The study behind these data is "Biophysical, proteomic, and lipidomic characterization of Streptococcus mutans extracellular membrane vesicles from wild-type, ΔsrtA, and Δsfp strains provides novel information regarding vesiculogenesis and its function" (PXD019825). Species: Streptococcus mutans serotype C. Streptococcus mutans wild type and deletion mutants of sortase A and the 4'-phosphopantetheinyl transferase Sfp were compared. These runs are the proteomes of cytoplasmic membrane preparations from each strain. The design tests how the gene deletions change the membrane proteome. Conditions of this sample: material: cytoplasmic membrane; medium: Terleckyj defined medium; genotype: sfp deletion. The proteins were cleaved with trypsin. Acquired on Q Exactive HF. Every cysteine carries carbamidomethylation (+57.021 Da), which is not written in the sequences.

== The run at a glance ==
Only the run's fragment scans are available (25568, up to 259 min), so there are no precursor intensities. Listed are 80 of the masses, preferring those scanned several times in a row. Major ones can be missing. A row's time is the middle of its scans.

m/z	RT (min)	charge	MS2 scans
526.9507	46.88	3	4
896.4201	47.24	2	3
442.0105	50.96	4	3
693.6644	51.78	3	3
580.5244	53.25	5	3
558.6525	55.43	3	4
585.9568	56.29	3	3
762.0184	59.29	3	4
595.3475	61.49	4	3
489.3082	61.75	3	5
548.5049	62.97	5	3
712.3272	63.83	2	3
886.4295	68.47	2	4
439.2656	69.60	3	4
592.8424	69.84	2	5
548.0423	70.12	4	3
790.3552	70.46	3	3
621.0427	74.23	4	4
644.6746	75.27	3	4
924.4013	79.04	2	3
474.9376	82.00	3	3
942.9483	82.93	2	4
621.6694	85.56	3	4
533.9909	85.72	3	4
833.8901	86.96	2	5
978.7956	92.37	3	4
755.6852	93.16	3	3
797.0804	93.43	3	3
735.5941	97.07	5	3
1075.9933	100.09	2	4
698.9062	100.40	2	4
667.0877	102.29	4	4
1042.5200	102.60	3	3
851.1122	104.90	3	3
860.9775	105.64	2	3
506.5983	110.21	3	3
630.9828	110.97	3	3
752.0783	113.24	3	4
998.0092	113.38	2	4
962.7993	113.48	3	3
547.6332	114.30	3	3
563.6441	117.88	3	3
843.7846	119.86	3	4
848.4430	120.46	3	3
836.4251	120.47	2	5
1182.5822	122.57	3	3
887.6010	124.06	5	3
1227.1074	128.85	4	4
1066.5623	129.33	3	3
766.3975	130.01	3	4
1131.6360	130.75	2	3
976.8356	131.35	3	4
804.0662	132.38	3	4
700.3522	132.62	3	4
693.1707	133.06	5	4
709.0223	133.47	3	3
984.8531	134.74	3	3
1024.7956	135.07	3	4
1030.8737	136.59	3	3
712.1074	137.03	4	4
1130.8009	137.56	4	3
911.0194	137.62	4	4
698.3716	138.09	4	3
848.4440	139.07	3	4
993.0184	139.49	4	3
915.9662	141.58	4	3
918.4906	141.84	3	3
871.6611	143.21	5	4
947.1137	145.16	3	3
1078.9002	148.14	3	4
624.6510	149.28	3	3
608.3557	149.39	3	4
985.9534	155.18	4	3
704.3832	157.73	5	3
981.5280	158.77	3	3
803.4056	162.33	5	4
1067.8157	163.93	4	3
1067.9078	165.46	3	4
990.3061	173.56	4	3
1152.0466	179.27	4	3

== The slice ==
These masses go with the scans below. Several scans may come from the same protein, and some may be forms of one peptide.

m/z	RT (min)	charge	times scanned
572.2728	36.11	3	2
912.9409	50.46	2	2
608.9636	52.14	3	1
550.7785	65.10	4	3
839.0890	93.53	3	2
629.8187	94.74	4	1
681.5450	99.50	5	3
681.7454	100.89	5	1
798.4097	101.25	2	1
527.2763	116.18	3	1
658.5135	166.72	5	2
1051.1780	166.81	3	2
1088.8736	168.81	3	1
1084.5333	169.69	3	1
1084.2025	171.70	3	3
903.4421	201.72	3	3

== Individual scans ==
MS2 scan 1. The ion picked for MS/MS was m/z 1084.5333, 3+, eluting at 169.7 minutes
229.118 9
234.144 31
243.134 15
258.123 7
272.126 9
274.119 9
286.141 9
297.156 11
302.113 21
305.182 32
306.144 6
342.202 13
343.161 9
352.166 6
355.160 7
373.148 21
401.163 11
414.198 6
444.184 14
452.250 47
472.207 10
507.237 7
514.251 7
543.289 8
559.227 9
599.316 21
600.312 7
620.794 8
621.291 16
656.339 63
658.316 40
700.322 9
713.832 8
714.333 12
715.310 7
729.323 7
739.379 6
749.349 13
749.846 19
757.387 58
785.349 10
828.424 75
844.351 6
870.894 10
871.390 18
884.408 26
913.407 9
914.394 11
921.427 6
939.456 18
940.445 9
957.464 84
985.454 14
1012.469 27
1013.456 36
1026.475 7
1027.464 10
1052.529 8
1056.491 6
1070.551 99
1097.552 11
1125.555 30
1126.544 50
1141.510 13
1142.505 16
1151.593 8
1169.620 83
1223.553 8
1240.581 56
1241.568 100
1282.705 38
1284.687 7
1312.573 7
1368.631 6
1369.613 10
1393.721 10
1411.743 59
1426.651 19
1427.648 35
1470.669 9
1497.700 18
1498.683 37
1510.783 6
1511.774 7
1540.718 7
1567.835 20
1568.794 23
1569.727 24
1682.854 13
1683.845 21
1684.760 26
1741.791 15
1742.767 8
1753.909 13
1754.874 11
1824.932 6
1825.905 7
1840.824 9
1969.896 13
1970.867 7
Leading candidate: VSAERDPEQ[Deamidated]IDWAADGVEIVLEATGFFASK 95%
Protein: Glyceraldehyde-3-phosphate dehydrogenase (gapC, Q8DVV3)
Interpreted peaks:
- ID internal, 229.12
- y2, 234.14
- Q[Deamidated]I internal, 243.13
- WA internal, 258.12
- DGV internal, 272.13
- DW-CO internal, 274.12
- GVE internal, 286.14
- DW internal, 302.11
- y3, 305.18
- TGF internal, 306.14
- VEI internal, 342.20
- ADGV internal, 343.16
- GFF internal, 352.17
- DWA internal, 373.15
- y4, 452.25
- b9 2+, 507.24
- b5, 543.29
- y5, 599.32
- b11 2+, 621.29
- y6, 656.34
- b6, 658.32
- b12 2+, 714.33
- y7-H2O, 739.38
- b13 2+, 749.85
- y7, 757.39
- b14 2+, 785.35
- y8, 828.42
- b16 2+, 871.39
- b8, 884.41
- y9-H2O, 939.46
- y9-NH3, 940.45
- y9, 957.46
- b18 2+, 985.45
- b9, 1013.46
- y10-H2O, 1052.53
- y10, 1070.55
- b10, 1126.54
- y11-H2O, 1151.59
- y11, 1169.62
- b11-H2O, 1223.55
- y23-NH3 2+, 1240.58
- b11, 1241.57
- y12, 1282.71
- y13-H2O, 1393.72
- y13, 1411.74
- b12, 1427.65
- y27 2+, 1497.70
- b13, 1498.68
- y15, 1567.84
- b14, 1569.73
- y16, 1682.85
- y16 isotope, 1683.85
- b15, 1684.76
- b16, 1741.79
- y17, 1753.91
- y18, 1824.93
- b17, 1840.82
- b18, 1969.90

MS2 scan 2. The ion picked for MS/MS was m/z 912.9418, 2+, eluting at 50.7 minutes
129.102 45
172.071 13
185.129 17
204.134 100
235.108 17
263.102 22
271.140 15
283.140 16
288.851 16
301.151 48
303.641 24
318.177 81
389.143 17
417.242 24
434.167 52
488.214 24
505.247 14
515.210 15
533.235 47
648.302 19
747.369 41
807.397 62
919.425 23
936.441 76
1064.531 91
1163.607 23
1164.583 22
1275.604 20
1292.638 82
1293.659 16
Leading candidate: FDGNVEVKEGGFEVNGK 99%
Protein: Glyceraldehyde-3-phosphate dehydrogenase (gapC, Q8DVV3)
Interpreted peaks:
- y1-H2O, 129.10
- GN internal, 172.07
- y2, 204.13
- a2, 235.11
- b2, 263.10
- GNV internal, 271.14
- y3-NH3, 301.15
- y3, 318.18
- y4, 417.24
- b4, 434.17
- b5, 533.24
- y8, 807.40
- y9, 936.44
- y10, 1064.53
- y11, 1163.61
- y12, 1292.64

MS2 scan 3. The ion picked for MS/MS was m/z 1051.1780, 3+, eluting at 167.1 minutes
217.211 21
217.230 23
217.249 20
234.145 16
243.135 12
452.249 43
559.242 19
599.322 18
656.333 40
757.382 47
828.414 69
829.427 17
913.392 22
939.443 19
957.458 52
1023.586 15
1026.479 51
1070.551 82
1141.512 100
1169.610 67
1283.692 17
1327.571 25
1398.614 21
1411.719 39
Compared with scan 1, the neutral mass is about 100.07 Da lighter. Shared peaks include scan 1's y5, y6, y7, y8, y9, y10, y11 and y13. Shifted by that mass: that scan's b9 to 913.39 (b8 here), b10 to 1026.48 (b9 here), b11 to 1141.51 (b10 here), b12 to 1327.57 (b11 here), b13 to 1398.61 (b12 here).
Leading candidate: SAERDPEQIDWAADGVEIVLEATGFFASK 99%
Protein: Glyceraldehyde-3-phosphate dehydrogenase (gapC, Q8DVV3)
Interpreted peaks:
- y2, 234.15
- y4, 452.25
- b5, 559.24
- y5, 599.32
- y6, 656.33
- y7, 757.38
- y8, 828.41
- b8, 913.39
- y9-H2O, 939.44
- y9, 957.46
- b9, 1026.48
- y10, 1070.55
- b10, 1141.51
- y11, 1169.61
- b11, 1327.57
- b12, 1398.61
- y13, 1411.72

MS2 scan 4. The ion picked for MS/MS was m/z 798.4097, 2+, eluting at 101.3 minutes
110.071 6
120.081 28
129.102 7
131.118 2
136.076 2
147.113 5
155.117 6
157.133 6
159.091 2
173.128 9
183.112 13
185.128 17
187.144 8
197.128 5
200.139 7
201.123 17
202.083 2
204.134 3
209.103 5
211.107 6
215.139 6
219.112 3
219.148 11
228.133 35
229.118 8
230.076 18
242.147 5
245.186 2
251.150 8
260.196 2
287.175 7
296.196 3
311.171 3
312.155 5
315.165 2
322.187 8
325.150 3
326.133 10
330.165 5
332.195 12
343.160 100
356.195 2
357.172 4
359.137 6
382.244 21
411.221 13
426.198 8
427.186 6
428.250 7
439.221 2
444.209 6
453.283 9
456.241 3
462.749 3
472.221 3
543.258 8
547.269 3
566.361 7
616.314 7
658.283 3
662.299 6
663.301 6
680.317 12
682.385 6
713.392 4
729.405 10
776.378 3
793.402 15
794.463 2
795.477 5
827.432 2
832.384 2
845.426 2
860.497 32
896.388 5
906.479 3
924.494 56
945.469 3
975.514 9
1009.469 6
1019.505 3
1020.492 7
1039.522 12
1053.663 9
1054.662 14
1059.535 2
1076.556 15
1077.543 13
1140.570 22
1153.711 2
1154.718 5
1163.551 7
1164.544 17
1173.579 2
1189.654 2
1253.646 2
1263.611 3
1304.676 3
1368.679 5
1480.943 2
Leading candidate: INDLTDPNM[Oxidation]LAHLL 99%
Protein: Glyceraldehyde-3-phosphate dehydrogenase (gapC, Q8DVV3)
Interpreted peaks:
- Imm-H, 110.07
- a2, 200.14
- b2-NH3, 211.11
- b2, 228.13
- y2, 245.19
- DLT-H2O internal, 312.16
- a3, 315.17
- LAH internal, 322.19
- b3-H2O, 325.15
- b3-NH3, 326.13
- DLT internal, 330.17
- b3, 343.16
- PNM[Oxidation] internal, 359.14
- y3, 382.24
- a4, 428.25
- b4-NH3, 439.22
- NDLT internal, 444.21
- y4, 453.28
- b4, 456.24
- y8 2+, 462.75
- PNM[Oxidation]L internal, 472.22
- PNM[Oxidation]LA internal, 543.26
- y5, 566.36
- PNM[Oxidation]LAH internal, 680.32
- y6, 713.39
- y7, 827.43
- y8-CH4SO, 860.50
- y8, 924.49
- y9, 1039.52
- y10, 1140.57
- y11-CH4SO, 1189.65
- y11, 1253.65
- y12-CH4SO, 1304.68
- y12, 1368.68

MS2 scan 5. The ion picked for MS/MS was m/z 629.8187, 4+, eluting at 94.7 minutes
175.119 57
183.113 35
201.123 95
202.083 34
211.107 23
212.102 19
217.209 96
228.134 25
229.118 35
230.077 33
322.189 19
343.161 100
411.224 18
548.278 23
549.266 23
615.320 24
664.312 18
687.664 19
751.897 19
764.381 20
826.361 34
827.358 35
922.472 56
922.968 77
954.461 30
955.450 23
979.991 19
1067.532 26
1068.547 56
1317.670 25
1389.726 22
Leading candidate: INDLTDPNMLAHLLKYDSTQ[Deamidated]GR 45%; INDLTDPNMLAHLLKYDSTQGR via the M+1 peak 40%
The extra dalton could be deamidation or an isotope peak.
Protein: Glyceraldehyde-3-phosphate dehydrogenase (gapC, Q8DVV3)
Interpreted peaks, taking the likeliest candidate:
- y1, 175.12
- DL-CO internal, 201.12
- ND-CO internal, 202.08
- b2-NH3, 211.11
- PN internal, 212.10
- b2, 228.13
- DL internal, 229.12
- ND internal, 230.08
- LAH internal, 322.19
- b3, 343.16
- y5, 549.27
- y18 3+, 687.66
- y13 2+, 751.90
- y7, 827.36
- y16 2+, 922.97
- y8, 955.45
- y9, 1068.55
- y12, 1389.73

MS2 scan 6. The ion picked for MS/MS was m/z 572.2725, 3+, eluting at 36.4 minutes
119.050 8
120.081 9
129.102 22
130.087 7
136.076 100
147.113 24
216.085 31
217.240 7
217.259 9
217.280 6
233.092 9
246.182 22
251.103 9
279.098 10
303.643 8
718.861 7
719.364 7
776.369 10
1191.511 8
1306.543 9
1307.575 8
Leading candidate: YDSTQGRFDGNVEVK 90%
Protein: Glyceraldehyde-3-phosphate dehydrogenase (gapC, Q8DVV3)
Interpreted peaks:
- Imm-F, 120.08
- y1-H2O, 129.10
- y1-NH3, 130.09
- Imm-Y, 136.08
- y1, 147.11
- y2, 246.18
- a2, 251.10
- b2, 279.10
- y13 2+, 718.86
- y13 2+ isotope, 719.36
- y14 2+, 776.37

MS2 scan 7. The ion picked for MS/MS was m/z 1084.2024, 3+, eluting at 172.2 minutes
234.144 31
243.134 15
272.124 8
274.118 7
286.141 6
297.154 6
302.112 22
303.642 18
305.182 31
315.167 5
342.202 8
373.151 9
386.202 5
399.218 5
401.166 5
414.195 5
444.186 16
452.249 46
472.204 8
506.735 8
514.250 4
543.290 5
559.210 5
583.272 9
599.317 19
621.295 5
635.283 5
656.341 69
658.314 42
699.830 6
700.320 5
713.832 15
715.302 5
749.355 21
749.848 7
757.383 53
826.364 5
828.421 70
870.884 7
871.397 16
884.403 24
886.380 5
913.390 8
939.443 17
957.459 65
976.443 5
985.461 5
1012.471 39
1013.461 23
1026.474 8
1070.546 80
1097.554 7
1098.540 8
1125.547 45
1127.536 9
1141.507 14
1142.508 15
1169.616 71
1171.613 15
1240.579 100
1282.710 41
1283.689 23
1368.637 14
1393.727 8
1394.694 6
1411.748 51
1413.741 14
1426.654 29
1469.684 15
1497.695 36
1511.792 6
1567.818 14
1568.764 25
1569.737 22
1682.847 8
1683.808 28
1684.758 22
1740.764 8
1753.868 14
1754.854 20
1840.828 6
Relative to scan 1, the neutral mass is about 0.99 Da lighter. Shared peaks include that scan's y8, y9, y10, y11, y12, y13, y15 and y16. Shifted by that mass, divided by the ion's charge: scan 1's b9 to 1012.47, b9 2+ to 506.74, b10 to 1125.55, b11 to 1240.58, b12 to 1426.65.
Leading candidate: VSAERDPEQIDWAADGVEIVLEATGFFASK 99%
Protein: Glyceraldehyde-3-phosphate dehydrogenase (gapC, Q8DVV3)
Interpreted peaks:
- y2, 234.14
- EI internal, 243.13
- DGV internal, 272.12
- DW-CO internal, 274.12
- GVE internal, 286.14
- DW internal, 302.11
- y3, 305.18
- VEI internal, 342.20
- DWA internal, 373.15
- DGVE internal, 401.17
- DWAA internal, 444.19
- y4, 452.25
- b9 2+, 506.74
- b5, 543.29
- PEQID internal, 583.27
- y5, 599.32
- y6, 656.34
- b6, 658.31
- b12 2+, 713.83
- b13 2+, 749.36
- y7, 757.38
- y8, 828.42
- b16 2+, 870.88
- b8, 884.40
- y9-H2O, 939.44
- y9, 957.46
- b18-NH3 2+, 976.44
- b9, 1012.47
- y10, 1070.55
- a10, 1097.55
- b10, 1125.55
- y11, 1169.62
- b11, 1240.58
- y12, 1282.71
- y13-H2O, 1393.73
- y13-NH3, 1394.69
- y13, 1411.75
- b12, 1426.65
- b13, 1497.70
- y15, 1567.82
- b14, 1568.76
- y16, 1682.85
- b16, 1740.76
- y17, 1753.87

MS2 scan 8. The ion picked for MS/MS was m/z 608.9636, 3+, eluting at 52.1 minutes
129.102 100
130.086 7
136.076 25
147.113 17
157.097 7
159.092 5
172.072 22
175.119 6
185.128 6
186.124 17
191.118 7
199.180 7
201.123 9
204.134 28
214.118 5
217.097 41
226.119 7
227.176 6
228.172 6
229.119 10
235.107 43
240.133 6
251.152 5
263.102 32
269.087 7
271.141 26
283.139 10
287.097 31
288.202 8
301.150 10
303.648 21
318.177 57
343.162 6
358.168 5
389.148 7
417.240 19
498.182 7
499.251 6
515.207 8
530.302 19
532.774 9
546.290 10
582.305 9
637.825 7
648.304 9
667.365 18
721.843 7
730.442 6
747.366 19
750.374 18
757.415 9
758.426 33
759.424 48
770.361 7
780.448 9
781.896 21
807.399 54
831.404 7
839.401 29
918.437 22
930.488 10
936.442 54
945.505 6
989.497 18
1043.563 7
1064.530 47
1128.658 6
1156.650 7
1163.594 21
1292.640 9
Same neutral mass as scan 2, in a different charge state. Shared peaks include scan 2's y2, y3, y4, y8, y9, y10, y11 and y12.
Leading candidate: FDGNVEVKEGGFEVNGK 99%
Protein: Glyceraldehyde-3-phosphate dehydrogenase (gapC, Q8DVV3)
Interpreted peaks:
- y1-H2O, 129.10
- y1-NH3, 130.09
- y1, 147.11
- GN internal, 172.07
- y2-H2O, 186.12
- VE-CO internal, 201.12
- y2, 204.13
- NV internal, 214.12
- VK internal, 228.17
- VE internal, 229.12
- a2, 235.11
- b2, 263.10
- GNV internal, 271.14
- DGN internal, 287.10
- y3-NH3, 301.15
- y3, 318.18
- NVE internal, 343.16
- y4, 417.24
- y10 2+, 532.77
- y5, 546.29
- y11 2+, 582.31
- y12-H2O 2+, 637.83
- y7, 750.37
- y15 2+, 781.90
- y8, 807.40
- y16 2+, 839.40
- y9-H2O, 918.44
- y9, 936.44
- y10, 1064.53
- y11, 1163.59
- y12, 1292.64

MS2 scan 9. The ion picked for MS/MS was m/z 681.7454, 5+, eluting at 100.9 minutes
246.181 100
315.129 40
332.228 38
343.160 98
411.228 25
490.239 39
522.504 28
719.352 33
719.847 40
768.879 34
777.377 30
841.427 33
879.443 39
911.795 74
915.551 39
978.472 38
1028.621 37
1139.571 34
Leading candidate: INDLTDPNMLAHLLKYDSTQGRFDGN[Deamidated]VEVK 25%; INDLTDPNMLAHLLKYDSTQGRFDGNVEVK via the M+1 peak 20%; INDLTDPNMLAHLLKYDSTQ[Deamidated]GRFDGNVEVK 15%
Protein: Glyceraldehyde-3-phosphate dehydrogenase (gapC, Q8DVV3), if the peptide is right
Interpreted peaks, taking the likeliest candidate:
- y2, 246.18
- b3, 343.16
- y13 2+, 719.35
- y22 3+, 841.43
- y23 3+, 879.44
- y24 3+, 911.80
- y20 2+, 1139.57

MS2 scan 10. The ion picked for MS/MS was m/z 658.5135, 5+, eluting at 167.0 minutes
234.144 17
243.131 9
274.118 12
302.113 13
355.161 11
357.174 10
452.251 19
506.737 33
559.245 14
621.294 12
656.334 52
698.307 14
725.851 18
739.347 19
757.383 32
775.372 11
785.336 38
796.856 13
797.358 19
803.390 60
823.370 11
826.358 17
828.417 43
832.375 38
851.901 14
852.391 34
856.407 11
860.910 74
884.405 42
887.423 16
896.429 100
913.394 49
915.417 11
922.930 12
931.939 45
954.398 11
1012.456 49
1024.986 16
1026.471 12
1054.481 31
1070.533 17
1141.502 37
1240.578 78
Leading candidate: VSAERDPEQIDWAADGVEIVLEATGFFASK plus a calcium ion in place of two protons (+37.947 Da), site not determined 40%
Protein: Glyceraldehyde-3-phosphate dehydrogenase (gapC, Q8DVV3), if the peptide is right
Interpreted peaks:
- y2, 234.14
- LE internal, 243.13
- DW-CO internal, 274.12
- DW internal, 302.11
- PEQ internal, 355.16
- QID internal, 357.17
- y4, 452.25
- b9 2+, 506.74
- y28 5+, 621.29
- y6, 656.33
- y7, 757.38
- y15 2+, 803.39
- y8, 828.42
- y16-H2O 2+, 851.90
- y16-NH3 2+, 852.39
- a8, 856.41
- y16 2+, 860.91
- b8, 884.41
- y17-H2O 2+, 887.42
- y17 2+, 896.43
- y18-H2O 2+, 922.93
- y18 2+, 931.94
- b9, 1012.46
- y19 2+, 1024.99
- y10, 1070.53
- b11, 1240.58

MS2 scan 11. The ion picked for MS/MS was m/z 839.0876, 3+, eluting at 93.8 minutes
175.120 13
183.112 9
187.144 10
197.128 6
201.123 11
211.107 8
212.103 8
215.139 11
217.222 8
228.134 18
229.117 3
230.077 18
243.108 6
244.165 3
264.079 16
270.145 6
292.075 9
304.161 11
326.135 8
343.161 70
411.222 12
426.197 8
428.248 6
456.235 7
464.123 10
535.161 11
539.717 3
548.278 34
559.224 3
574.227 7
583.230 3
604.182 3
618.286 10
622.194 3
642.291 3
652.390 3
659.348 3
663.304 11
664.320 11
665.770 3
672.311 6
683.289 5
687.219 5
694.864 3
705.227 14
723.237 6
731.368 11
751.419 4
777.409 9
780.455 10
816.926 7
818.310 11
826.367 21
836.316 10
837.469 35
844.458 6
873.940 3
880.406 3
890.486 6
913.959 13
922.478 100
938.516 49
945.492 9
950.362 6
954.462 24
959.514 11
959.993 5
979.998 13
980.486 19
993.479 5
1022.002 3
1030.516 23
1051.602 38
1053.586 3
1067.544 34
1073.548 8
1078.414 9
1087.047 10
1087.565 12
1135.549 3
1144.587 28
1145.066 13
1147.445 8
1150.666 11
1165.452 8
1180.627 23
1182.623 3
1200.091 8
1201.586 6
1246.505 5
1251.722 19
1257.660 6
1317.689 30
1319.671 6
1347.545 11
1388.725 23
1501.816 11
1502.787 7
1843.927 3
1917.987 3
Relative to scan 4, this peptide measures about 919.44 Da heavier. Recurring here: that scan's b2 and b3. Shifted by that mass, divided by the ion's charge: that scan's y8 to 1843.93 (y16 here), y8 2+ to 922.48 (y16 2+ here).
Leading candidate: INDLTDPNMLAHLLKYDSTQGR 90%
Protein: Glyceraldehyde-3-phosphate dehydrogenase (gapC, Q8DVV3)
Interpreted peaks:
- y1, 175.12
- LT-CO internal, 187.14
- LT-H2O internal, 197.13
- DL-CO internal, 201.12
- b2-NH3, 211.11
- PN internal, 212.10
- LT internal, 215.14
- b2, 228.13
- DL internal, 229.12
- ND internal, 230.08
- b3-NH3, 326.14
- b3, 343.16
- y5, 548.28
- y11 2+, 659.35
- y6, 663.30
- PNMLAH internal, 664.32
- b6, 672.31
- y12 2+, 694.86
- y13 2+, 751.42
- y14 2+, 816.93
- y7, 826.37
- y15 2+, 873.94
- y16-NH3 2+, 913.96
- y16 2+, 922.48
- y8, 954.46
- y17 2+, 980.00
- y18-NH3 2+, 1022.00
- y18 2+, 1030.52
- y9, 1067.54
- y19 2+, 1087.05
- y20-H2O 2+, 1135.55
- y10, 1180.63
- y21 2+, 1201.59
- y11, 1317.69
- y12, 1388.73
- y13, 1501.82
- y16, 1843.93

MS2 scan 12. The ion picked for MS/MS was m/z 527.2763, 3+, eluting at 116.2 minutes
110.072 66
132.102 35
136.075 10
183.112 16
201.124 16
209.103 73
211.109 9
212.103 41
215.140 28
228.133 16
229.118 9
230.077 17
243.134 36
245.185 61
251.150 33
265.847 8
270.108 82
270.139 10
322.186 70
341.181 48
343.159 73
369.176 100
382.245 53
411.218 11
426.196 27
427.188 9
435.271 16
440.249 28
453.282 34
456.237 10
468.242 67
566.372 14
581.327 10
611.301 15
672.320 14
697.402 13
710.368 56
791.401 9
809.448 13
Relative to scan 4, the neutral mass is about 16.00 Da lighter. Shared peaks include that scan's b2, b3, b4, y2, y3, y4 and y5. Moved by the same mass: that scan's y6 to 697.40.
Leading candidate: INDLTDPNMLAHLL 99%
Protein: Glyceraldehyde-3-phosphate dehydrogenase (gapC, Q8DVV3)
Interpreted peaks:
- Imm-H, 110.07
- y1, 132.10
- b2-NH3, 211.11
- b2, 228.13
- y2, 245.19
- LAH internal, 322.19
- b3, 343.16
- y3, 382.25
- y4-H2O, 435.27
- y4, 453.28
- b4, 456.24
- y5, 566.37
- b6, 672.32
- y6, 697.40

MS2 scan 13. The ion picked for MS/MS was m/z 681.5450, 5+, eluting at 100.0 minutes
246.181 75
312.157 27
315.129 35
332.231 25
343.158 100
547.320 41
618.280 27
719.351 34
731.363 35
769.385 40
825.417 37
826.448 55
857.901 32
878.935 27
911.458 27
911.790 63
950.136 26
Leading candidate: INDLTDPNMLAHLLKYDSTQGRFDGNVEVK 60%
Protein: Glyceraldehyde-3-phosphate dehydrogenase (gapC, Q8DVV3), if the peptide is right
Interpreted peaks:
- y2, 246.18
- b3, 343.16
- b19 3+, 719.35
- b7, 769.39
- y15 2+, 857.90
- y24 3+, 911.46
- y24 3+ isotope, 911.79

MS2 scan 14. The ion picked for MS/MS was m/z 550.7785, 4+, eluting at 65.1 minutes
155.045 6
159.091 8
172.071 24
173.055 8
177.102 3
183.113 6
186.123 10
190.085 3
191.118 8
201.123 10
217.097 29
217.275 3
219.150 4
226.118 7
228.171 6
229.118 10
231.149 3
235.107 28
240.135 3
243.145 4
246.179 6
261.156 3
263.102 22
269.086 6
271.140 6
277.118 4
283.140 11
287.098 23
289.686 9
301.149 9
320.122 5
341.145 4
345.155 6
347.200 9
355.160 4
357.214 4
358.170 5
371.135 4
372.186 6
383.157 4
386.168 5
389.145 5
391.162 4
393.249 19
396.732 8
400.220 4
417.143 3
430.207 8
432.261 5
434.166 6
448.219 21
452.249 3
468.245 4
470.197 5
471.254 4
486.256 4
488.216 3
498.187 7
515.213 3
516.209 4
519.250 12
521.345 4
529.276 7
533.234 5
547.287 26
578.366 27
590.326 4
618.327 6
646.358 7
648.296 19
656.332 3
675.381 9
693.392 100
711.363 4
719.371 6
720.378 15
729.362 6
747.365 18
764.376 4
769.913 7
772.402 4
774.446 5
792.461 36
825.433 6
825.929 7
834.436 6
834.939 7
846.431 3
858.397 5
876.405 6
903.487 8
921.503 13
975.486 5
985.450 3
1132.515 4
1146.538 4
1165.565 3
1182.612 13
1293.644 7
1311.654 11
Compared with scan 2, this peptide measures about 375.22 Da heavier. The peaks in common include that scan's b2, b4 and b5. Moved by the same mass: scan 2's y3 to 693.39 (y6 here), y4 to 792.46 (y7 here), y8 to 1182.61 (y11 here), y9 to 1311.65 (y12 here).
Leading candidate: FDGNVEVKEGGFEVN[Deamidated]GKFVK 99%
Protein: Glyceraldehyde-3-phosphate dehydrogenase (gapC, Q8DVV3)
Interpreted peaks:
- GN internal, 172.07
- DG internal, 173.06
- GK internal, 186.12
- VE-CO internal, 201.12
- y2-H2O, 228.17
- VE internal, 229.12
- a2, 235.11
- y2, 246.18
- b2, 263.10
- GNV internal, 271.14
- FE internal, 277.12
- DGN internal, 287.10
- y5 2+, 289.69
- N[Deamidated]GK internal, 301.15
- b3, 320.12
- y6 2+, 347.20
- EVK internal, 357.21
- KEGG internal, 372.19
- DGNV internal, 386.17
- EGGF internal, 391.16
- y3, 393.25
- y7 2+, 396.73
- VN[Deamidated]GK internal, 400.22
- b4-NH3, 417.14
- GKFV internal, 432.26
- b4, 434.17
- N[Deamidated]GKF internal, 448.22
- y8-H2O 2+, 452.25
- EVKE internal, 486.26
- b5-NH3, 516.21
- y4, 521.35
- b5, 533.23
- y5, 578.37
- y12 2+, 656.33
- y6, 693.39
- y13 2+, 720.38
- y14 2+, 769.91
- y7, 792.46
- y15-H2O 2+, 825.43
- y15-H2O 2+ isotope, 825.93
- y15 2+, 834.44
- y15 2+ isotope, 834.94
- y8-H2O, 903.49
- y8, 921.50
- b11, 1132.52
- y11, 1182.61
- y12-H2O, 1293.64
- y12, 1311.65

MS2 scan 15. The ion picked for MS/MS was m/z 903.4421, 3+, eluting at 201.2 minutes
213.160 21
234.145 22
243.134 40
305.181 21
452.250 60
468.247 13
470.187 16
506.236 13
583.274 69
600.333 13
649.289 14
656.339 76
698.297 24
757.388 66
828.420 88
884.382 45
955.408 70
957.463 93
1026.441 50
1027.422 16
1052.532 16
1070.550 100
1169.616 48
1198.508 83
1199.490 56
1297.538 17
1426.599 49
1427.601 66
Relative to scan 3, the neutral mass is about 443.21 Da lighter. Shared peaks include scan 3's y2, y4, y6, y7, y8, y9, y10 and y11. Moved by the same mass: that scan's b8 to 470.19 (b4 here), b9 to 583.27 (b5 here), b10 to 698.30 (b6 here), b11 to 884.38 (b7 here), b12 to 955.41 (b8 here).
Leading candidate: DPEQIDWAADGVEIVLEATGFFASK 98%
Protein: Glyceraldehyde-3-phosphate dehydrogenase (gapC, Q8DVV3)
Interpreted peaks:
- IV internal, 213.16
- y2, 234.15
- EI internal, 243.13
- y3, 305.18
- y4, 452.25
- PEQI internal, 468.25
- b4, 470.19
- b5, 583.27
- y6, 656.34
- b6, 698.30
- y7, 757.39
- y8, 828.42
- b7, 884.38
- b8, 955.41
- y9, 957.46
- b9, 1026.44
- y10-H2O, 1052.53
- y10, 1070.55
- y11, 1169.62
- b11, 1198.51
- b13, 1426.60
- b13 isotope, 1427.60

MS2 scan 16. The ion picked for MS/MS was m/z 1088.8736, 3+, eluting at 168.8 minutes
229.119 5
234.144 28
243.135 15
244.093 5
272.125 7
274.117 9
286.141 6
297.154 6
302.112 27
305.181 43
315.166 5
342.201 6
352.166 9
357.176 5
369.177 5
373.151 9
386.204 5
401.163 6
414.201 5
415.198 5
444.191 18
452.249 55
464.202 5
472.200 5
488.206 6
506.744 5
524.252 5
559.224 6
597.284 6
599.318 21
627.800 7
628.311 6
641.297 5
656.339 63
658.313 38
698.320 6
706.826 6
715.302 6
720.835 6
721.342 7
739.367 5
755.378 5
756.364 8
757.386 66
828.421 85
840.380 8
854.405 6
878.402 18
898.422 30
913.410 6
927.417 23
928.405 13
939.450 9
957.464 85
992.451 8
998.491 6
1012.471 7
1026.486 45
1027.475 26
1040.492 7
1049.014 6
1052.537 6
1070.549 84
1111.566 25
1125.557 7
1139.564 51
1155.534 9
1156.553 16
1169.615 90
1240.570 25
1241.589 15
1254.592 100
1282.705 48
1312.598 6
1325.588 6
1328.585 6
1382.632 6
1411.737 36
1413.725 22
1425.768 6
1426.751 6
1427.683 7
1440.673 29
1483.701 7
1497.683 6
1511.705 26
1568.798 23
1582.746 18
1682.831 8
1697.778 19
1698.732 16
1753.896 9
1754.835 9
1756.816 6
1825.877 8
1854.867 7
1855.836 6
Leading candidate: no reliable match

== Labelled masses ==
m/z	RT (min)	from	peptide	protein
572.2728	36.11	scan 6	YDSTQGRFDGNVEVK	gapC
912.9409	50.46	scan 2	FDGNVEVKEGGFEVNGK	gapC
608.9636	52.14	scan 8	FDGNVEVKEGGFEVNGK	gapC
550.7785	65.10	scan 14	FDGNVEVKEGGFEVN[Deamidated]GKFVK	gapC
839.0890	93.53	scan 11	INDLTDPNMLAHLLKYDSTQGR	gapC
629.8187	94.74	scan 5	INDLTDPNMLAHLLKYDSTQ[Deamidated]GR (uncertain)	gapC
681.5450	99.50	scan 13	INDLTDPNMLAHLLKYDSTQGRFDGNVEVK (uncertain)	gapC, if the peptide is right
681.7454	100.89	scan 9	INDLTDPNMLAHLLKYDSTQGRFDGN[Deamidated]VEVK (only a guess)	gapC, if the peptide is right
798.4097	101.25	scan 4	INDLTDPNM[Oxidation]LAHLL	gapC
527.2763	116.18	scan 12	INDLTDPNMLAHLL	gapC
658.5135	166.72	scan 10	VSAERDPEQIDWAADGVEIVLEATGFFASK, carrying a calcium ion in place of two protons (+37.947 Da) at an undetermined site (only a guess)	gapC, if the peptide is right
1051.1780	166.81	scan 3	SAERDPEQIDWAADGVEIVLEATGFFASK	gapC
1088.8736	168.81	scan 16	unassigned	-
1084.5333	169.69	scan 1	VSAERDPEQ[Deamidated]IDWAADGVEIVLEATGFFASK	gapC
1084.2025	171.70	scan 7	VSAERDPEQIDWAADGVEIVLEATGFFASK	gapC
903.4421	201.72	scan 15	DPEQIDWAADGVEIVLEATGFFASK	gapC

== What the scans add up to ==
- Scans 1, 2, 3, 4, 5, 6, 7, 8, 11, 12, 14 and 15: 8 peptides of Glyceraldehyde-3-phosphate dehydrogenase (gapC, Q8DVV3). These scans cover residues 32-103 of its 337 residues. Scans 9, 10 and 13 may belong here too.